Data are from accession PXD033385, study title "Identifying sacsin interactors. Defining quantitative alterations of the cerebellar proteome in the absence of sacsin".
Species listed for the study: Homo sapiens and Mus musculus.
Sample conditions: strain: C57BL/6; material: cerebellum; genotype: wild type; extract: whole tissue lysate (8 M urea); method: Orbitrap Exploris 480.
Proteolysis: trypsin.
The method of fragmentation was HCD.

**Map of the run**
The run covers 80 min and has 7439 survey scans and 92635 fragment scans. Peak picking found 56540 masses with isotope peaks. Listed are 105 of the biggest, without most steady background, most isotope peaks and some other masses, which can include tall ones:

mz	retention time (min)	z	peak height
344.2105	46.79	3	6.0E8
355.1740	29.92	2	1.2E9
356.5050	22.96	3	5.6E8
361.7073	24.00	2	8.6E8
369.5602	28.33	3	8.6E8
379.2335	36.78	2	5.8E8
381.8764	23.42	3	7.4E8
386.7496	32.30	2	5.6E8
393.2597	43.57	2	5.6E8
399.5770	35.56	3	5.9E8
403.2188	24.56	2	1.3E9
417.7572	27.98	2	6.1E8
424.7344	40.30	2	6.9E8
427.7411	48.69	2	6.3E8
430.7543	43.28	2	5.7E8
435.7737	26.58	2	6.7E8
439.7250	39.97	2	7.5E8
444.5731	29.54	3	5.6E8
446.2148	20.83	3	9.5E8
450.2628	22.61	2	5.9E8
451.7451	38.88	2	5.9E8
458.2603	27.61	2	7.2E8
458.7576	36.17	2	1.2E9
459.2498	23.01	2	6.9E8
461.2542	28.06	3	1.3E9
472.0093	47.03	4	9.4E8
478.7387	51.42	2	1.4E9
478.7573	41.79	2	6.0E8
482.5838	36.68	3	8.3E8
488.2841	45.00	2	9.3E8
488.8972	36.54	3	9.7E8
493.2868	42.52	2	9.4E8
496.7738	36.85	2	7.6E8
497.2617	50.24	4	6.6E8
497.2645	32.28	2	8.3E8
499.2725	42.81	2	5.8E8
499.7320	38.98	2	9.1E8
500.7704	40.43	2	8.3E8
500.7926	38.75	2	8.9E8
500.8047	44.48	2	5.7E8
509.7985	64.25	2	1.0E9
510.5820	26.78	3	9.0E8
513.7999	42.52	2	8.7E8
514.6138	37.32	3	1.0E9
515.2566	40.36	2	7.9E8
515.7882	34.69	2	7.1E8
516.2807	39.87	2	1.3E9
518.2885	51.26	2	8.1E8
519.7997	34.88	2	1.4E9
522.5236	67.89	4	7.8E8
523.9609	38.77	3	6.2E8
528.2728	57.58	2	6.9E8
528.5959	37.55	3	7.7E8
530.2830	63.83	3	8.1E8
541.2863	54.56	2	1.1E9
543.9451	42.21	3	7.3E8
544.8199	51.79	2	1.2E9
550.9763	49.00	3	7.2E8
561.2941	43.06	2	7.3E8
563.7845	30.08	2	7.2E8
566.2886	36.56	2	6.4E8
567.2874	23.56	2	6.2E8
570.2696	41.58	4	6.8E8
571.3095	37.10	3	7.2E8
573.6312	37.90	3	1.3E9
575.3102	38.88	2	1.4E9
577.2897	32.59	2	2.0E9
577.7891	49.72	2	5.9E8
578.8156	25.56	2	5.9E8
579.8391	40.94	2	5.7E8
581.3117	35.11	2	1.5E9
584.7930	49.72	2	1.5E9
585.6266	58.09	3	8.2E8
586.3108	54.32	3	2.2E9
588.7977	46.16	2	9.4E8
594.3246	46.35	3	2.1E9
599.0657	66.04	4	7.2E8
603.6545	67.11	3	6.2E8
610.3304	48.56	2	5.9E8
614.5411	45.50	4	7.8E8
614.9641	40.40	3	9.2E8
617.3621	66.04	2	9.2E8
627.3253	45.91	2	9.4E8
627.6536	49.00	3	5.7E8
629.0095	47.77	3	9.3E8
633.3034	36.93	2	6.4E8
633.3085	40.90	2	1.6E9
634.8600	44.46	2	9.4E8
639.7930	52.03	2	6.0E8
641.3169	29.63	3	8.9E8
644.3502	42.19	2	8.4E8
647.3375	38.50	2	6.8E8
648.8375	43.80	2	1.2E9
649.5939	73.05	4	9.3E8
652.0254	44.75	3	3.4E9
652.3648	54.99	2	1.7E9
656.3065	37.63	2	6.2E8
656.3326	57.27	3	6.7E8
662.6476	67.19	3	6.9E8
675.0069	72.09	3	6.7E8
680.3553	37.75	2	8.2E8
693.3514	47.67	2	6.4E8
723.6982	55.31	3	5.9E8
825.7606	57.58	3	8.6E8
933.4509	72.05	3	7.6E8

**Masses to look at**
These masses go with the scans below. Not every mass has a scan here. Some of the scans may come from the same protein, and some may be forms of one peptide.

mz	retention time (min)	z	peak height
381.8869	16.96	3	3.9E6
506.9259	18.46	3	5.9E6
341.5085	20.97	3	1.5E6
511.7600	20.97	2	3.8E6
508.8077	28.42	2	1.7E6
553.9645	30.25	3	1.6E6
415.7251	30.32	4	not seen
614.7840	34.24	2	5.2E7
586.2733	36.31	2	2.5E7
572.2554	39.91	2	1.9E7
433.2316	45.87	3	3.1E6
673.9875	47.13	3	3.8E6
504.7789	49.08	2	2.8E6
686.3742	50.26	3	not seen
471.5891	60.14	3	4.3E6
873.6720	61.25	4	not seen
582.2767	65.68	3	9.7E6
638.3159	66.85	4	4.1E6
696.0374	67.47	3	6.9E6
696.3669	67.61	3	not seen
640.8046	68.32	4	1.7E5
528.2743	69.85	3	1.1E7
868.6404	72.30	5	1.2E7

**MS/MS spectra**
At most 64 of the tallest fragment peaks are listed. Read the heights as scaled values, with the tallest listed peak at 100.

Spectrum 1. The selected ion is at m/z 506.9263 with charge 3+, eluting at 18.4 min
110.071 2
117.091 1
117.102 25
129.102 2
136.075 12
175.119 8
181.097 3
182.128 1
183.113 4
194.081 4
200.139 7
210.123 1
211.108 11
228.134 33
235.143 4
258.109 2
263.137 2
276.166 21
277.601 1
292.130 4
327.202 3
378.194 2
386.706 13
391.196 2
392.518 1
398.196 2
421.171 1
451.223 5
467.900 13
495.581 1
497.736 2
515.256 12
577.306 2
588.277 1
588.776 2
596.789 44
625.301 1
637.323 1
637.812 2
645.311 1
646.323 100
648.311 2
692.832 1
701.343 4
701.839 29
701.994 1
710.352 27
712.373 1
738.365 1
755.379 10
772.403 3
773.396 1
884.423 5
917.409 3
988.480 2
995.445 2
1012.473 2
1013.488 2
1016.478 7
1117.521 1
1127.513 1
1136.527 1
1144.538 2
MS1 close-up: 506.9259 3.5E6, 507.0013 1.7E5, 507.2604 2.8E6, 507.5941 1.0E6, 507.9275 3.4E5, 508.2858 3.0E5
Candidate sequences:
1. VQVYQEPNRETR - 99%
Protein: Phosphoribosyl pyrophosphate synthase-associated protein 2 (Prpsap2, Q8R574)
Peaks accounted for:
  646.323 y10^2
  596.789 y9^2
  228.134 b2
  701.839 y11-NH3^2
  710.352 y11^2
  276.166 y2
  386.706 y6^2
  515.256 y8^2
  136.075 immonium Y
  211.108 b2-NH3
  755.379 y6-NH3
  175.119 y1
  200.139 a2
  451.223 y7^2
  884.423 y7-NH3
  701.343 y11-H2O^2
  235.143 int(VY-CO)
  292.130 int(YQ)
  772.403 y6
  327.202 b3
  1012.473 y8-NH3
  378.194 y6-NH3^2
  391.196 int(QVY)
  637.812 y10-NH3^2
  258.109 int(QE)
  263.137 int(VY)
  398.196 y9^3
  588.277 y9-NH3^2
  421.171 int(YQE)
  210.123 b2-H2O
  637.323 y10-H2O^2

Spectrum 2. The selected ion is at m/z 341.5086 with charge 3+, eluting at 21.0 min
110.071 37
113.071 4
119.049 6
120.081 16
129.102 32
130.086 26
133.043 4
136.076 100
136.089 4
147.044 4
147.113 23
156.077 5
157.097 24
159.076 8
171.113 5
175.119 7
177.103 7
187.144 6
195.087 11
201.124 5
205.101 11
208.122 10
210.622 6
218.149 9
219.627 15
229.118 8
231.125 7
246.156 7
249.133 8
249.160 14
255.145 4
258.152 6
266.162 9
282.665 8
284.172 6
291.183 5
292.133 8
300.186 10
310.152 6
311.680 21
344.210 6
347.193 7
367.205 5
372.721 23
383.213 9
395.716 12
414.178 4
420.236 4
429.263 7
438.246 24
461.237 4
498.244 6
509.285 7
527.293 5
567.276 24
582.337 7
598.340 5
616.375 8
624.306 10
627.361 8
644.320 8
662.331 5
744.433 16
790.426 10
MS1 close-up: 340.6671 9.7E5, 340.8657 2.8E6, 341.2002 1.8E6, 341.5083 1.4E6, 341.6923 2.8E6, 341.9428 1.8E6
Candidate sequences:
1. TMGCIRVDK - 85%
Protein: AP-2 complex subunit beta (Ap2b1, Q9DBG3) (or a close relative)
Peaks accounted for:
  129.102 y1-H2O
  130.086 y1-NH3
  147.113 y1
  395.716 y7^2
  205.101 a2
  790.426 y7
  367.205 y6^2
  461.237 y8^2

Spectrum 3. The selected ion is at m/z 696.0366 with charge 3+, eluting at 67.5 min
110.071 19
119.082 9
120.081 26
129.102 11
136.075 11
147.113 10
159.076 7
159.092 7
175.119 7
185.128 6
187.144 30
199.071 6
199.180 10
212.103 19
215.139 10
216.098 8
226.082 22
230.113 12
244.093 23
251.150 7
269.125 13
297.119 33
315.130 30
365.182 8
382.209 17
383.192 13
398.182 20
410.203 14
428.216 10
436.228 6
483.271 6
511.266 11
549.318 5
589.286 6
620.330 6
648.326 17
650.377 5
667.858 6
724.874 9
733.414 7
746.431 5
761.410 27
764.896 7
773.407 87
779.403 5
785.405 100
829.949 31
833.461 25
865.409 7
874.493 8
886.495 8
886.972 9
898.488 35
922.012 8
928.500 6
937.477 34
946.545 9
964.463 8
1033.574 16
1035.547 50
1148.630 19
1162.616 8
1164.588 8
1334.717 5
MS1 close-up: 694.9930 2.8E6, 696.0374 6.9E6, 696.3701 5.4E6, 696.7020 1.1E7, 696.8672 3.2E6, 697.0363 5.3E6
Candidate sequences:
1. ENALLPNWLHLPVGYHGR - 99%
Protein: Fumarylacetoacetase (Fah, P35505)
Peaks accounted for:
  785.405 y7
  773.407 y13^2
  1035.547 y9
  898.488 y8
  297.119 b3-H2O
  829.949 y14^2
  315.130 b3
  761.410 int(PNWLHL)
  244.093 b2
  226.082 b2-H2O
  398.182 int(PNW)
  212.103 int(PN)
  110.071 immonium H
  1148.630 y10
  648.326 int(PNWLH)
  410.203 b4-H2O
  511.266 int(LPNW)
  136.075 immonium Y
  428.216 b4
  724.874 y12^2
  886.495 y15^2
  922.012 y16^2
  216.098 a2
  764.896 y13-NH3^2
  175.119 y1
  251.150 int(LH)
  159.092 immonium W
  589.286 y5
  667.858 y11^2
  185.128 int(AL)
  1334.717 y11

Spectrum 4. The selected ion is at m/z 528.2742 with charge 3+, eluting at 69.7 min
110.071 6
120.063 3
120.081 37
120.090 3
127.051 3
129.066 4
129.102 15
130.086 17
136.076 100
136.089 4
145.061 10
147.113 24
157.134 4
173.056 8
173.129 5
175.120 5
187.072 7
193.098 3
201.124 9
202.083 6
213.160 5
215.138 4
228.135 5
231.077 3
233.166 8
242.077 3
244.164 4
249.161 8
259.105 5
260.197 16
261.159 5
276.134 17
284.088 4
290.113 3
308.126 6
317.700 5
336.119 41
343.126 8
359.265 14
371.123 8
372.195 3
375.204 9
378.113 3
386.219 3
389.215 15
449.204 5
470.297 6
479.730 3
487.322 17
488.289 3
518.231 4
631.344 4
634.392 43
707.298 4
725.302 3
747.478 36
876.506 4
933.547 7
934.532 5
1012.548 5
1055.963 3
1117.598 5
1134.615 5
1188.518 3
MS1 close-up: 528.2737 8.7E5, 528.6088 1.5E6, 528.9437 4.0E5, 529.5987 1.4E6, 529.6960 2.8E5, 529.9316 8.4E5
Candidate sequences:
1. DGYISNGELFQVLK - 99%
Protein: Calcineurin subunit B type 1 (Ppp3r1, Q63810) (or a close relative)
Peaks accounted for:
  136.076 immonium Y
  634.392 y5
  336.119 b3
  120.081 immonium F
  747.478 y6
  147.113 y1
  130.086 y1-NH3
  276.134 int(FQ)
  487.322 y4
  260.197 y2
  129.102 y1-H2O
  389.215 int(LFQ)
  359.265 y3
  145.061 a2
  375.204 int(FQV)
  201.124 int(IS)
  173.056 b2
  233.166 int(LF-CO)
  187.072 int(GE)
  933.547 y8
  308.126 a3
  470.297 y4-NH3
  202.083 int(SN)
  173.129 int(IS-CO)
  1134.615 y10
  449.204 b4
  259.105 int(SNG)
  261.159 int(LF)
  1117.598 y10-NH3
  213.160 int(VL)
  228.135 int(QV)
  317.700 y5^2
  707.298 b7
  244.164 y4^2
  488.289 int(LFQV)

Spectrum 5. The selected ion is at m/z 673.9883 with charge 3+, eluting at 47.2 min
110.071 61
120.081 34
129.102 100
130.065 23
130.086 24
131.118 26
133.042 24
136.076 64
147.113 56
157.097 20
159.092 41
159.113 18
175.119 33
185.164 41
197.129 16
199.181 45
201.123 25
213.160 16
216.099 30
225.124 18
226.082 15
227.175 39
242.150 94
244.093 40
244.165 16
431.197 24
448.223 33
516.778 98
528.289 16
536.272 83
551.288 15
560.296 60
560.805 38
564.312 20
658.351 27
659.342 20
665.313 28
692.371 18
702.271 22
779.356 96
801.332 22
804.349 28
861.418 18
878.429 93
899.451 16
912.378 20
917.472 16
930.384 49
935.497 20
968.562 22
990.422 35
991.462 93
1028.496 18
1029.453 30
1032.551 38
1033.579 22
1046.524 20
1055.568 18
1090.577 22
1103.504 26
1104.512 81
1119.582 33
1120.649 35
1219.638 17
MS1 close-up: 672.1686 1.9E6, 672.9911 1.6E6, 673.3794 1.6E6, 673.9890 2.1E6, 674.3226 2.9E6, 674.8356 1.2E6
Candidate sequences:
1. NETGGGEGVEVLVNEPYEK - 99%
Protein: Phosphatidylinositol transfer protein alpha isoform (Pitpna, P53810)
Peaks accounted for:
  129.102 y1-H2O
  779.356 y6
  878.429 y7
  536.272 y4
  136.076 immonium Y
  147.113 y1
  930.384 b10
  244.093 b2
  216.099 a2
  1029.453 b11
  665.313 y5
  130.086 y1-NH3
  431.197 y7-NH3^2
  1090.577 y9
  801.332 b9
  702.271 b8
  912.378 b10-H2O
  1219.638 y10
  226.082 b2-H2O

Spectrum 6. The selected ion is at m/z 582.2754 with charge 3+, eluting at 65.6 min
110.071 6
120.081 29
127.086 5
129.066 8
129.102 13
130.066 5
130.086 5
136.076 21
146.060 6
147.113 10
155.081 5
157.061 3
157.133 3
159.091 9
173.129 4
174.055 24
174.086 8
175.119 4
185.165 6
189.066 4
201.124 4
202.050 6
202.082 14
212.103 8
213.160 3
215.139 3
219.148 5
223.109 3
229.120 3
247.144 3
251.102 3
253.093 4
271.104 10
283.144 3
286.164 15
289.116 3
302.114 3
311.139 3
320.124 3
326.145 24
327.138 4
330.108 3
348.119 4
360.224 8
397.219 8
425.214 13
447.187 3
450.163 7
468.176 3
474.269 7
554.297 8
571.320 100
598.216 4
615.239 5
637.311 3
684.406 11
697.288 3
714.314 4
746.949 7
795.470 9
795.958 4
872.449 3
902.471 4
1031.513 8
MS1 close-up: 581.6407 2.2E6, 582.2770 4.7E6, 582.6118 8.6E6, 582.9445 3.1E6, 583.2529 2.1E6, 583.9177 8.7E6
Candidate sequences: not identified

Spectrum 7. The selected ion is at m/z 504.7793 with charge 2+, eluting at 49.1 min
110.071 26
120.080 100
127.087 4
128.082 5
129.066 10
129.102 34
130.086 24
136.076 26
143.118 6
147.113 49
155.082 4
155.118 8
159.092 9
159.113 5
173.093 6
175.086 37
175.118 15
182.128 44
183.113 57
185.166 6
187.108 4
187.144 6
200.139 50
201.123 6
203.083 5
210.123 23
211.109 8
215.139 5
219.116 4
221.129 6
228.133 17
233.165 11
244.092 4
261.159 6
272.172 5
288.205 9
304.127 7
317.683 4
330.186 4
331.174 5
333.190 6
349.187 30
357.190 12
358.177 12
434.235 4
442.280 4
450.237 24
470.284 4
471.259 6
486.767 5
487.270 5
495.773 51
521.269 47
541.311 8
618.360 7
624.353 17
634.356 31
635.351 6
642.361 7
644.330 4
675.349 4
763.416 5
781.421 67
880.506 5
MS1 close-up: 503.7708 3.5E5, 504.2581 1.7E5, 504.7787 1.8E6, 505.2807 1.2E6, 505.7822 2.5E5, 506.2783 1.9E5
Candidate sequences:
1. QVFLATW(ox)K - 75%
Protein: AP-2 complex subunit beta (Ap2b1, Q9DBG3), if the peptide is right
Peaks accounted for:
  120.080 immonium F
  781.421 y6
  495.773 prec-H2O^2
  200.139 a2
  147.113 y1
  521.269 y4
  129.102 y1-H2O
  634.356 y5
  349.187 y2
  130.086 y1-NH3
  450.237 y3
  210.123 b2-H2O
  228.133 b2
  357.190 b3-H2O
  358.177 b3-NH3
  233.165 int(FL-CO)
  159.092 immonium W
  541.311 b5-H2O
  211.109 b2-NH3
  304.127 int(TW(ox))
  642.361 b6-H2O
  261.159 int(FL)
  471.259 b4-NH3
  173.093 int(AT)
  763.416 y6-H2O
  880.506 y7
  331.174 y2-H2O
  317.683 y5^2
  155.082 int(AT-H2O)
  470.284 b4-H2O

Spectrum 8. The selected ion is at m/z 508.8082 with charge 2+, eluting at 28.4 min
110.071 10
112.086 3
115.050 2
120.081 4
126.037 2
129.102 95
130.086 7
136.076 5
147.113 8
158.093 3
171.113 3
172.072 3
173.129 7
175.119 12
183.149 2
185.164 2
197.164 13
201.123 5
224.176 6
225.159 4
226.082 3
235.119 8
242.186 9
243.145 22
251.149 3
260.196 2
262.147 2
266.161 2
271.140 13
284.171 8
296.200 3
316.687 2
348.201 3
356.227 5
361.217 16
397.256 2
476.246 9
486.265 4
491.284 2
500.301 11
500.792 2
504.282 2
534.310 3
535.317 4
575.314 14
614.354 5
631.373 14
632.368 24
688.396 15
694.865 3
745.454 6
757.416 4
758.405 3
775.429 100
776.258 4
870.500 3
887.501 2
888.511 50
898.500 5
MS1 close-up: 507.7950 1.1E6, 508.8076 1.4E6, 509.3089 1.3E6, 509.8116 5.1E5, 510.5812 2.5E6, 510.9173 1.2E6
Candidate sequences:
1. KLSLVDVSR - 99%
Protein: SPRY domain-containing protein 4 (Spryd4, Q91WK1)
Peaks accounted for:
  775.429 y7
  888.511 y8
  361.217 y3
  688.396 y6
  575.314 y5
  175.119 y1
  500.301 prec-NH3^2
  242.186 b2
  476.246 y4
  173.129 int(LS-CO)
  224.176 b2-H2O
  201.123 int(LS)
  757.416 y7-H2O
  225.159 b2-NH3
  112.086 immonium R-NH3
  758.405 y7-NH3
  870.500 y8-H2O
  158.093 y1-NH3
  262.147 y2

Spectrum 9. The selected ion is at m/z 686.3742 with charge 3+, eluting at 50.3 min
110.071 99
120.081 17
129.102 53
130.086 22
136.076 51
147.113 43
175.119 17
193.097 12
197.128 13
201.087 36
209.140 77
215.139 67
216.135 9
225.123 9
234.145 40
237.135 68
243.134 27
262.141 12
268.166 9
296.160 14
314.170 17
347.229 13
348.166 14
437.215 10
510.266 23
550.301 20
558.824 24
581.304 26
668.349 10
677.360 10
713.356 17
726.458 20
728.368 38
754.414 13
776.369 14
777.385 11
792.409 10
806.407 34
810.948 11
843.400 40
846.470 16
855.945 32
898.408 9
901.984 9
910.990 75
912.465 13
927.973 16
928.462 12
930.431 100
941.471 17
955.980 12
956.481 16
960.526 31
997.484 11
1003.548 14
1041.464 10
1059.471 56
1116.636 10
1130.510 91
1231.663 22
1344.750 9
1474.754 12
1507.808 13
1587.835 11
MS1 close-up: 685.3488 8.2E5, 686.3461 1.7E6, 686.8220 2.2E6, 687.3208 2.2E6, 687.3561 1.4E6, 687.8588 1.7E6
Candidate sequences:
1. HVEAIYIDIADRSQVLSK - 99%
Protein: Phosphatidylinositol transfer protein alpha isoform (Pitpna, P53810)
Peaks accounted for:
  110.071 immonium H
  209.140 a2
  910.990 y16^2
  237.135 b2
  215.139 y4-NH3^2
  129.102 y1-H2O
  136.076 immonium Y
  147.113 y1
  234.145 y2
  201.087 int(EA)
  806.407 b14^2
  855.945 b15^2
  960.526 y17^2
  558.824 y10^2
  1231.663 y11
  130.086 y1-NH3
  550.301 b5
  713.356 b6
  941.471 b8
  846.470 y15^2
  1003.548 y9
  348.166 b3-H2O
  1507.808 y13
  754.414 y13^2
  347.229 y3
  810.948 y14^2
  437.215 b4
  1116.636 y10
  216.135 y2-H2O
  1344.750 y12
  901.984 y16-H2O^2
Likely interfering peptide: ELAESDFASTFR, charge 2, m/z 686.82; its peaks: y1 175.119, b2 243.134, b3 314.170, y4 510.266, y5 581.304, y6 728.368, y7 843.400, y8 930.431, y9 1059.471, y10 1130.510

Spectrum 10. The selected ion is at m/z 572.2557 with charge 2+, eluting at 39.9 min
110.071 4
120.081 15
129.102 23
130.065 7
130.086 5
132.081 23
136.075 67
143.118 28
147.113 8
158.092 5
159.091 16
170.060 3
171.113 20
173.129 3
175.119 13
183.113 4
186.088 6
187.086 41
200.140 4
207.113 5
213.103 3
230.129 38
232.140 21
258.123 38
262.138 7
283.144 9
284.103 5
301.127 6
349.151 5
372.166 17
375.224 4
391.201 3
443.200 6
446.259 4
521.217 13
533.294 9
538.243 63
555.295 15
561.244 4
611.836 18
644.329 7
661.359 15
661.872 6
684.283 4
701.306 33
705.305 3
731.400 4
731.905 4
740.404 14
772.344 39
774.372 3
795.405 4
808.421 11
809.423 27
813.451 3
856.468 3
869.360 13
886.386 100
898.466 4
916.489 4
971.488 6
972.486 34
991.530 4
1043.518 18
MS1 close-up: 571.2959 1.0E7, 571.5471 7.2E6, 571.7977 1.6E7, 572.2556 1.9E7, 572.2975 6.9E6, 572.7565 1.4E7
Candidate sequences:
1. AWNAYPYCR - 99%
Protein: Phosphatidylinositol transfer protein alpha isoform (Pitpna, P53810) (or a close relative)
Peaks accounted for:
  886.386 y7
  136.075 immonium Y
  538.243 y4
  772.344 y6
  258.123 b2
  230.129 a2
  701.306 y5
  372.166 b3
  159.091 immonium W
  869.360 y7-NH3
  521.217 y4-NH3
  175.119 y1
  301.127 int(WN)
  443.200 b4
  186.088 int(NA)
  349.151 int(NAY)
  158.092 y1-NH3
  684.283 y5-NH3

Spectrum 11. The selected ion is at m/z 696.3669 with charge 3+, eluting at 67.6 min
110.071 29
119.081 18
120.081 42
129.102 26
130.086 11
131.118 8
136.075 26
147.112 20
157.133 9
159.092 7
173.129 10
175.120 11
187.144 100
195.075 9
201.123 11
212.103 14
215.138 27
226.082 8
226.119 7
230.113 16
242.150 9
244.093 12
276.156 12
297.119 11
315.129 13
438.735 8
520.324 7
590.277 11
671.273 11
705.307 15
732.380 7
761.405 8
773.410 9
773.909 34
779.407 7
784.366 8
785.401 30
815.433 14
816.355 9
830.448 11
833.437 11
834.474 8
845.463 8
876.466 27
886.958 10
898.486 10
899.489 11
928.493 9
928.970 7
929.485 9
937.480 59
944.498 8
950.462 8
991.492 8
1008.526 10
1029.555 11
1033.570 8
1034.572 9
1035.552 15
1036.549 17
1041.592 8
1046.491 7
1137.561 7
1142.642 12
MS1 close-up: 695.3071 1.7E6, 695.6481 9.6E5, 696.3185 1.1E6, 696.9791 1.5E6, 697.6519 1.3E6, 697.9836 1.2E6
Compared with scan 3, the neutral mass is about 0.99 Da heavier. Recurring here: that scan's b2, b3, y1, y7, y8 and y9. Moved by the same mass, divided by the ion's charge: scan 3's y13^2 to 773.909, y14^2 to 830.448.
Candidate sequences:
1. ENALLPN(deam)WLHLPVGYHGR - 85%
Protein: Fumarylacetoacetase (Fah, P35505)
Peaks accounted for:
  773.909 y13^2
  785.401 y7
  110.071 immonium H
  136.075 immonium Y
  1036.549 y9 isotope
  1035.552 y9
  315.129 b3
  244.093 b2
  830.448 y14^2
  297.119 b3-H2O
  899.489 y8 isotope
  175.120 y1
  898.486 y8
  928.493 b16^2
  226.082 b2-H2O
  159.092 immonium W

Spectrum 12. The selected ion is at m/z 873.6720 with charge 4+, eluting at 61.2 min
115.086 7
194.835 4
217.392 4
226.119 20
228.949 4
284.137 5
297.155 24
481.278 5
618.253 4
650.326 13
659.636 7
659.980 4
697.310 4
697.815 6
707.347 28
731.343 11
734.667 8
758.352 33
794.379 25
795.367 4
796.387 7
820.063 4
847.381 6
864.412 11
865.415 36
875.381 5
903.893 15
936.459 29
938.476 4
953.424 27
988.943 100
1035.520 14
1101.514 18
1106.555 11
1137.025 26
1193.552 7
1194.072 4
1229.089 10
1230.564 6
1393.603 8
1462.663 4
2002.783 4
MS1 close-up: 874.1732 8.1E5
Candidate sequences:
1. PRFC(cam)QEFQHYPAMGGVAPQALAVAASGPGSSFR - 90%
Protein: Pregnancy zone protein (Pzp, Q61838)
Peaks accounted for:
  988.943 b17^2
  865.415 y9
  758.352 b20^3
  936.459 y10
  707.347 y7
  953.424 b16^2
  1137.025 b20^2
  794.379 y8
  297.155 int(APQ)
  226.119 int(PQ)
  1101.514 b19^2
  903.893 b15^2
  1035.520 y11
  650.326 y6
  1106.555 y12
  1229.089 b22^2
  1393.603 b10
  734.667 b19^3
  1193.552 b21^2
  659.636 b17^3
  697.815 b10^2 isotope
  1230.564 b9
  481.278 int(PQALA)
  875.381 b14^2
  697.310 b10^2

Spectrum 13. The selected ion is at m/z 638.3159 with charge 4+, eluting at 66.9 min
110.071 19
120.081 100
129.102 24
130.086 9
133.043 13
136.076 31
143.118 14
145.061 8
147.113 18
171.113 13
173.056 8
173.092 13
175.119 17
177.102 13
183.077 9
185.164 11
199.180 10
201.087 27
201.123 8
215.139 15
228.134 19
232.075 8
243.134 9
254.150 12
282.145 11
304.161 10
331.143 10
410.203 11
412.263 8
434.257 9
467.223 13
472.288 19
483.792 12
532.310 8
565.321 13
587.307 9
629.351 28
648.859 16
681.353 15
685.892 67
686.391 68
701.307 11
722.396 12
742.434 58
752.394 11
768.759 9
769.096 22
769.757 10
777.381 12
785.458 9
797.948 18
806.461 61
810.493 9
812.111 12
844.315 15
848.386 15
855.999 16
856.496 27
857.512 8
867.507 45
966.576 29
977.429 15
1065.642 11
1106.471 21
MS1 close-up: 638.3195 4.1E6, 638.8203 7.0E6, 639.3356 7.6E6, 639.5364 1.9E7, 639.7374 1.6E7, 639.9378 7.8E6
Candidate sequences:
1. DGDGRISFEEFC(cam)AVVGGLDIHKK selected as M+1 - 99%
Protein: Calcineurin subunit B type 1 (Ppp3r1, Q63810)
Peaks accounted for:
  120.081 immonium F
  867.507 y8
  966.576 y9
  129.102 y1-H2O
  1106.471 b10
  228.134 int(GGL)
  110.071 immonium H
  147.113 y1
  648.859 y12^2
  977.429 b9
  848.386 b8
  133.043 immonium C(cam)
  722.396 y13^2
  483.792 y9^2
  1065.642 y10
  331.143 int(C(cam)AV)
  434.257 y8^2
  130.086 y1-NH3
  810.493 y7
  173.056 b2
  145.061 a2
  412.263 y3

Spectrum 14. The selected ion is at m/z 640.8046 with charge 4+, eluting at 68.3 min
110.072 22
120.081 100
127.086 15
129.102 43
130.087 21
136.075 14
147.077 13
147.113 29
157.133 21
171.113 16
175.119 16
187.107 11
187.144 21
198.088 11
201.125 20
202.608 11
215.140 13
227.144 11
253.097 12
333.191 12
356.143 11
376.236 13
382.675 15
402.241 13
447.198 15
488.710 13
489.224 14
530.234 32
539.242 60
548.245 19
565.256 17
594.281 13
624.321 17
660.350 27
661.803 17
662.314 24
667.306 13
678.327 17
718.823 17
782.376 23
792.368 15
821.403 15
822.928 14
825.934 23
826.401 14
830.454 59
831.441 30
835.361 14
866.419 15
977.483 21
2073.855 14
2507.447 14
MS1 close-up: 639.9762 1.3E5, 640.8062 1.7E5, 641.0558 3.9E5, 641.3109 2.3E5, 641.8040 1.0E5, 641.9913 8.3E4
Candidate sequences:
1. HQHVFDETTLNNFM(ox)GLGQAAWK - 90%
Protein: Fumarylacetoacetase (Fah, P35505)
Peaks accounted for:
  120.081 immonium F
  539.242 b9-H2O^2
  830.454 y8
  129.102 y1-H2O
  147.113 y1
  660.350 y6
  110.072 immonium H
  977.483 y9
  130.087 y1-NH3
  187.144 int(TL-CO)
  548.245 b9^2
  718.823 b12^2
  661.803 b11^2
  171.113 int(GL)
  447.198 b7^2
  382.675 b6^2
  792.368 b13^2
  488.710 b8-H2O^2
  215.140 int(TL)
  333.191 y2

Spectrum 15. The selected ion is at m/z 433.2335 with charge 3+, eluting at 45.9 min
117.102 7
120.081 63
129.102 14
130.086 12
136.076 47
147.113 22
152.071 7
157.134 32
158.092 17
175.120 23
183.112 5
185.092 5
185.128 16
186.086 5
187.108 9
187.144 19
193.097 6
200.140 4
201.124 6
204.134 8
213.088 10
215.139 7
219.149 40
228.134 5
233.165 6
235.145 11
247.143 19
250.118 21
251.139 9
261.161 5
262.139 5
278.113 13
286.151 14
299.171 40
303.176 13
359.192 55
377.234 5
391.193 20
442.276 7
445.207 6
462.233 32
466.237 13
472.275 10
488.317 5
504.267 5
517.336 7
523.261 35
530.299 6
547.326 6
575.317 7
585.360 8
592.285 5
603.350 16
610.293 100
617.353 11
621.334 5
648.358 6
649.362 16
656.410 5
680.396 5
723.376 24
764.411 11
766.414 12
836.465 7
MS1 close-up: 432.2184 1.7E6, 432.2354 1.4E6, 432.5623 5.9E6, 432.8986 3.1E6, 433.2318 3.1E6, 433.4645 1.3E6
Candidate sequences:
1. AINYLISGYQR - 99%
Protein: Pregnancy zone protein (Pzp, Q61838)
Peaks accounted for:
  610.293 y5
  136.076 immonium Y
  299.171 b3
  523.261 y4
  157.134 a2
  462.233 b4
  723.376 y6
  175.120 y1
  250.118 int(NY-CO)
  158.092 y1-NH3
  185.128 b2
  286.151 y2-NH3
  278.113 int(NY)
  466.237 y3
  303.176 y2
  836.465 y7
  575.317 b5
  201.124 int(IS)
  445.207 b4-NH3
  547.326 a5
  228.134 int(IN)
  592.285 y5-H2O
  183.112 int(IS-H2O)
  200.140 int(IN-CO)

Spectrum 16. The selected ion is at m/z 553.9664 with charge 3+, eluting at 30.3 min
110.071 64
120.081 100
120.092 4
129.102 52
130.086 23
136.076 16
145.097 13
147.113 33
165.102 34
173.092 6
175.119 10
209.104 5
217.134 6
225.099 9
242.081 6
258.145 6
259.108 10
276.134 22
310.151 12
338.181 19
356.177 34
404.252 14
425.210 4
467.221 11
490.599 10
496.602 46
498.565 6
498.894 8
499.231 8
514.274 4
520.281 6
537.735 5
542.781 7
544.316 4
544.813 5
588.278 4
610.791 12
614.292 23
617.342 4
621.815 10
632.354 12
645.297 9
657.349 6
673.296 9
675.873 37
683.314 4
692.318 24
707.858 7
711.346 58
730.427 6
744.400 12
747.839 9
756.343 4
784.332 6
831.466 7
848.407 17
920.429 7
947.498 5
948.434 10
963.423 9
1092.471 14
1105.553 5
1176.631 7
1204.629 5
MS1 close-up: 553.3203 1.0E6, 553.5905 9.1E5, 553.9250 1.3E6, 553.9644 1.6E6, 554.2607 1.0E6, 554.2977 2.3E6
Candidate sequences:
1. TAHSSLALFRGDTGVK - 90%
Protein: SPRY domain-containing protein 4 (Spryd4, Q91WK1)
Peaks accounted for:
  120.081 immonium F
  110.071 immonium H
  129.102 y1-H2O
  496.602 y14^3
  675.873 y13^2
  147.113 y1
  130.086 y1-NH3
  404.252 y4
  145.097 a2
  310.151 b3
  744.400 y14^2
  632.354 y12^2
  707.858 b14^2
  258.145 int(TGV)
  520.281 y15^3
  173.092 b2

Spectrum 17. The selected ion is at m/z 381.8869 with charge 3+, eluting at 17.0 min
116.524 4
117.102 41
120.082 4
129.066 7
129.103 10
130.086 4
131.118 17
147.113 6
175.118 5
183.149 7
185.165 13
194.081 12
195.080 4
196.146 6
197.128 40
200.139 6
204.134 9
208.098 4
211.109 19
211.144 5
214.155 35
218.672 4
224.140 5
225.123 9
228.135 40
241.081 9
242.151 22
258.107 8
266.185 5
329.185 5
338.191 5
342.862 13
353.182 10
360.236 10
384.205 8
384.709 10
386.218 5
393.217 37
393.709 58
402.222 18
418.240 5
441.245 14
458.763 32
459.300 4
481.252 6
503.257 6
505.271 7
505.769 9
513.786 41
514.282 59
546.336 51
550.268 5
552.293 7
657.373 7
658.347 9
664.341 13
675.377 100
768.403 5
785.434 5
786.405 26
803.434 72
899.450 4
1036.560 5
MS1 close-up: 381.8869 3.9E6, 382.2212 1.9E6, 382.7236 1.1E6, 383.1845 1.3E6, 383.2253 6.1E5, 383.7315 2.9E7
Candidate sequences:
1. VQIQESVRGK - 99%
Protein: Phosphoribosyl pyrophosphate synthase-associated protein 2 (Prpsap2, Q8R574)
Peaks accounted for:
  675.377 y6
  803.434 y7
  514.282 y9-NH3^2
  393.709 y7-NH3^2
  546.336 y5
  513.786 y9-H2O^2
  228.135 b2
  393.217 y7-H2O^2
  214.155 int(QI-CO)
  458.763 y8^2
  786.405 y7-NH3
  242.151 int(QI)
  211.109 b2-NH3
  402.222 y7^2
  129.103 y1-H2O
  360.236 y3
  204.134 y2
  658.347 y6-NH3
  258.107 int(QE)
  657.373 y6-H2O
  147.113 y1
  200.139 a2
  785.434 y7-H2O
  338.191 y6^2
  329.185 y6-H2O^2
  130.086 y1-NH3
  459.300 y4

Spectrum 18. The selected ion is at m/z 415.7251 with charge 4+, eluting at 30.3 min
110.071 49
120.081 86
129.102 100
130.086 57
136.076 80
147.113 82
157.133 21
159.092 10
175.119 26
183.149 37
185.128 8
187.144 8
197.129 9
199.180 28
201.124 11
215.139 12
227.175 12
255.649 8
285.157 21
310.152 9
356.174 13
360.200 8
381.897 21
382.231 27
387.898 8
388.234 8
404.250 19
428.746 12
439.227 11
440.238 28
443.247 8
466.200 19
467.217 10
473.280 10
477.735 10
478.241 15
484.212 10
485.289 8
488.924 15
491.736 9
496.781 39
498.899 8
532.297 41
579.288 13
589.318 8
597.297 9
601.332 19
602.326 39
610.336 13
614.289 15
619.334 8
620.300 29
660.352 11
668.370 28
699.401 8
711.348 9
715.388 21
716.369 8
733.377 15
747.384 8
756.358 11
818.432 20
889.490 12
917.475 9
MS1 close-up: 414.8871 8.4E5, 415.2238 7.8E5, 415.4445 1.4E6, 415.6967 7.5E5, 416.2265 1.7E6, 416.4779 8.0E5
The same neutral mass as scan 16, at another charge and at about the same time. Recurring here: scan 16's b3, y1 and y4.
Candidate sequences:
1. TAHSSLALFRGDTGVK - 90%
Protein: SPRY domain-containing protein 4 (Spryd4, Q91WK1)
Peaks accounted for:
  129.102 y1-H2O
  120.081 immonium F
  147.113 y1
  130.086 y1-NH3
  110.071 immonium H
  532.297 y10^2
  496.781 y9^2
  620.300 b12-NH3^2
  440.238 y8^2
  404.250 y4
  466.200 b5-H2O
  579.288 b6-H2O
  484.212 b5
  597.297 b6
  310.152 b3

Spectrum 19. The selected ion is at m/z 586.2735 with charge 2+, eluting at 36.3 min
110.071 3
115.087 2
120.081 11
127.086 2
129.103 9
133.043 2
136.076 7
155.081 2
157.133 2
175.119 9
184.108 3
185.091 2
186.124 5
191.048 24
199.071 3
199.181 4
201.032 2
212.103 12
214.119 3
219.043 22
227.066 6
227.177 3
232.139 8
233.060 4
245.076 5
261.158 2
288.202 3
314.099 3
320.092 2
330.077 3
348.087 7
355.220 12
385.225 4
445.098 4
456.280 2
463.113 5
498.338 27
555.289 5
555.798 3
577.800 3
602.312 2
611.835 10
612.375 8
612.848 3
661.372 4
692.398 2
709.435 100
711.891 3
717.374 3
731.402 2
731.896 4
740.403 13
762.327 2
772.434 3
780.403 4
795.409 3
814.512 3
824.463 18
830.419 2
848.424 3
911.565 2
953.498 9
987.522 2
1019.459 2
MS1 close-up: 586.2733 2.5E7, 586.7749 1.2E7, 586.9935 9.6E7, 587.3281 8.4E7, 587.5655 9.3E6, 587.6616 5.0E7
Candidate sequences:
1. DCEDPNPLIR - 99%
Protein: AP-2 complex subunit beta (Ap2b1, Q9DBG3) (or a close relative)
Peaks accounted for:
  709.435 y6
  498.338 y4
  191.048 a2
  219.043 b2
  824.463 y7
  355.220 y6^2
  212.103 int(PN)
  175.119 y1
  953.498 y8
  612.375 y5
  348.087 b3
  227.066 int(ED-H2O)
  245.076 int(ED)
  463.113 b4
  445.098 b4-H2O
  233.060 int(CE)
  184.108 int(PN-CO)
  330.077 b3-H2O
  288.202 y2
  201.032 b2-H2O
  320.092 a3

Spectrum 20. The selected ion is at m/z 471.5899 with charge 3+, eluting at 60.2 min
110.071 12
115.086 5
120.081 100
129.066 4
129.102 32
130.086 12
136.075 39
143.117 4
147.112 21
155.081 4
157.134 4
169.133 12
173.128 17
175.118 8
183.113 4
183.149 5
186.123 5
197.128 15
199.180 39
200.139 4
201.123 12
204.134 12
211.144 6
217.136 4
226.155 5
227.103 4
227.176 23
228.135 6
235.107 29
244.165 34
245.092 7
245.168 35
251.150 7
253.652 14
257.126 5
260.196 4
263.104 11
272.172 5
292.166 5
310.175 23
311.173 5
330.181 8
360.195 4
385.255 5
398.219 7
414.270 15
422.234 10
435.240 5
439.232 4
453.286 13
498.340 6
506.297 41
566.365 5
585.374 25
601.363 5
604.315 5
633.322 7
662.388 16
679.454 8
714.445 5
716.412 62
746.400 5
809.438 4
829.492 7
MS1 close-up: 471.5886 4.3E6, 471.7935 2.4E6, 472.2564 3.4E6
Candidate sequences:
1. TVQGAFFGVPVYK - 99%
Protein: Pregnancy zone protein (Pzp, Q61838)
Peaks accounted for:
  120.081 immonium F
  506.297 y4
  136.075 immonium Y
  129.102 y1-H2O
  310.175 y2
  147.112 y1
  173.128 a2
  662.388 y6
  253.652 y4^2
  130.086 y1-NH3
  201.123 b2
  311.173 b3-H2O
  604.315 b6
  257.126 int(QGA)
  292.166 y2-H2O
  439.232 b5-H2O
  183.113 b2-H2O
Likely interfering peptide: LLMSLLPR, charge 2, m/z 471.79; its peaks: y1 175.118, b2 227.176, y2 272.172, y3 385.255, y4 498.340, y5 585.374, y6 716.412, y7 829.492

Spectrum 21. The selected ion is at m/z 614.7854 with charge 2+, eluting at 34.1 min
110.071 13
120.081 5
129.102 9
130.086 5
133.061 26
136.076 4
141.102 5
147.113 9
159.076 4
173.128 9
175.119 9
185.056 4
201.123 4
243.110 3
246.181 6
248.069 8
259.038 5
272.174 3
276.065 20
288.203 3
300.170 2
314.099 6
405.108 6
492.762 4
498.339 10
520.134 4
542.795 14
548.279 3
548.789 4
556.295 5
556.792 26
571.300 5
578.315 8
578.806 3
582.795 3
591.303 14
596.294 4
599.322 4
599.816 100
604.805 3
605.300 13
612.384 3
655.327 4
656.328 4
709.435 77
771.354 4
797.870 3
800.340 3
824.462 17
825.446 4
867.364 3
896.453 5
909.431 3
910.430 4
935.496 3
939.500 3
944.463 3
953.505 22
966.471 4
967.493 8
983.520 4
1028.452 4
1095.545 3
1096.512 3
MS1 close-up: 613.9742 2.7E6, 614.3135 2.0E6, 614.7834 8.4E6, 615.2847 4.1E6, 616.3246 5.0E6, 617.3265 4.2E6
Compared with scan 19, this peptide measures about 57.02 Da heavier. Recurring here: that scan's y1, y2, y4, y5, y6, y7 and y8. Moved by the same mass: that scan's b2 to 276.065, b3 to 405.108, b4 to 520.134.
Candidate sequences:
1. DC(cam)EDPNPLIR - 99%
Protein: AP-2 complex subunit beta (Ap2b1, Q9DBG3) (or a close relative)
Peaks accounted for:
  709.435 y6
  953.505 y8
  276.065 b2
  824.462 y7
  498.339 y4
  175.119 y1
  248.069 a2
  405.108 b3
  520.134 b4
  935.496 y8-H2O
  612.384 y5
  1096.512 y9-NH3
  288.203 y2

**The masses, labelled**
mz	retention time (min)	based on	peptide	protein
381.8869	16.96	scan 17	VQIQESVRGK	Prpsap2
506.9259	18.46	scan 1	VQVYQEPNRETR	Prpsap2
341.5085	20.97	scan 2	TMGCIRVDK	Ap2b1 (or a close relative)
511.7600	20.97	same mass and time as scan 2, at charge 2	TMGCIRVDK	Ap2b1 (or a close relative)
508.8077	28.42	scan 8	KLSLVDVSR	Spryd4
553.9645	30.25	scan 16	TAHSSLALFRGDTGVK	Spryd4
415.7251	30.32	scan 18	TAHSSLALFRGDTGVK	Spryd4
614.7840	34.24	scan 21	DC(cam)EDPNPLIR	Ap2b1 (or a close relative)
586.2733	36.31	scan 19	DCEDPNPLIR	Ap2b1 (or a close relative)
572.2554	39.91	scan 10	AWNAYPYCR	Pitpna (or a close relative)
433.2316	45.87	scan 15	AINYLISGYQR	Pzp
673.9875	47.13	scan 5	NETGGGEGVEVLVNEPYEK	Pitpna
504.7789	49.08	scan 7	QVFLATW(ox)K (uncertain)	Ap2b1, if the peptide is right
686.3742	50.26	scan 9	HVEAIYIDIADRSQVLSK	Pitpna
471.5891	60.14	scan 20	TVQGAFFGVPVYK	Pzp
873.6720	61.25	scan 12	PRFC(cam)QEFQHYPAMGGVAPQALAVAASGPGSSFR	Pzp
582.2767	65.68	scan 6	no label	-
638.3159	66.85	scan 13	DGDGRISFEEFC(cam)AVVGGLDIHKK selected as M+1	Ppp3r1
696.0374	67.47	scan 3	ENALLPNWLHLPVGYHGR	Fah
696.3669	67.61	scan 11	ENALLPN(deam)WLHLPVGYHGR	Fah
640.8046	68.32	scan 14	HQHVFDETTLNNFM(ox)GLGQAAWK	Fah
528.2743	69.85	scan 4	DGYISNGELFQVLK	Ppp3r1 (or a close relative)
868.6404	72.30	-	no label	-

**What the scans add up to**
- Scans 1 and 17: 2 peptides of Phosphoribosyl pyrophosphate synthase-associated protein 2 (Prpsap2, Q8R574). These scans cover residues 49-70 of its 369 residues.
- Scans 2, 19 and 21: 2 peptides of AP-2 complex subunit beta (Ap2b1, Q9DBG3). These scans cover residues 94-103 and 109-117 of its 937 residues. Each could also come from a close relative. Scan 7 may belong here too.
- Scans 3, 11 and 14: 2 peptides of Fumarylacetoacetase (Fah, P35505). These scans cover residues 58-79 and 145-162 of its 419 residues.
- Scans 4 and 13: 2 peptides of Calcineurin subunit B type 1 (Ppp3r1, Q63810). These scans cover residues 104-117 and 143-165 of its 170 residues. 1 of the peptides could also come from a close relative.
- Scans 5, 9 and 10: 3 peptides of Phosphatidylinositol transfer protein alpha isoform (Pitpna, P53810). These scans cover residues 32-50, 88-96 and 136-153 of its 271 residues. 1 of the peptides could also come from a close relative.
- Scans 8, 16 and 18: 2 peptides of SPRY domain-containing protein 4 (Spryd4, Q91WK1). These scans cover residues 38-53 and 161-169 of its 207 residues.
- Scans 12, 15 and 20: 3 peptides of Pregnancy zone protein (Pzp, Q61838). These scans cover residues 625-637, 686-718 and 1016-1026 of its 1495 residues.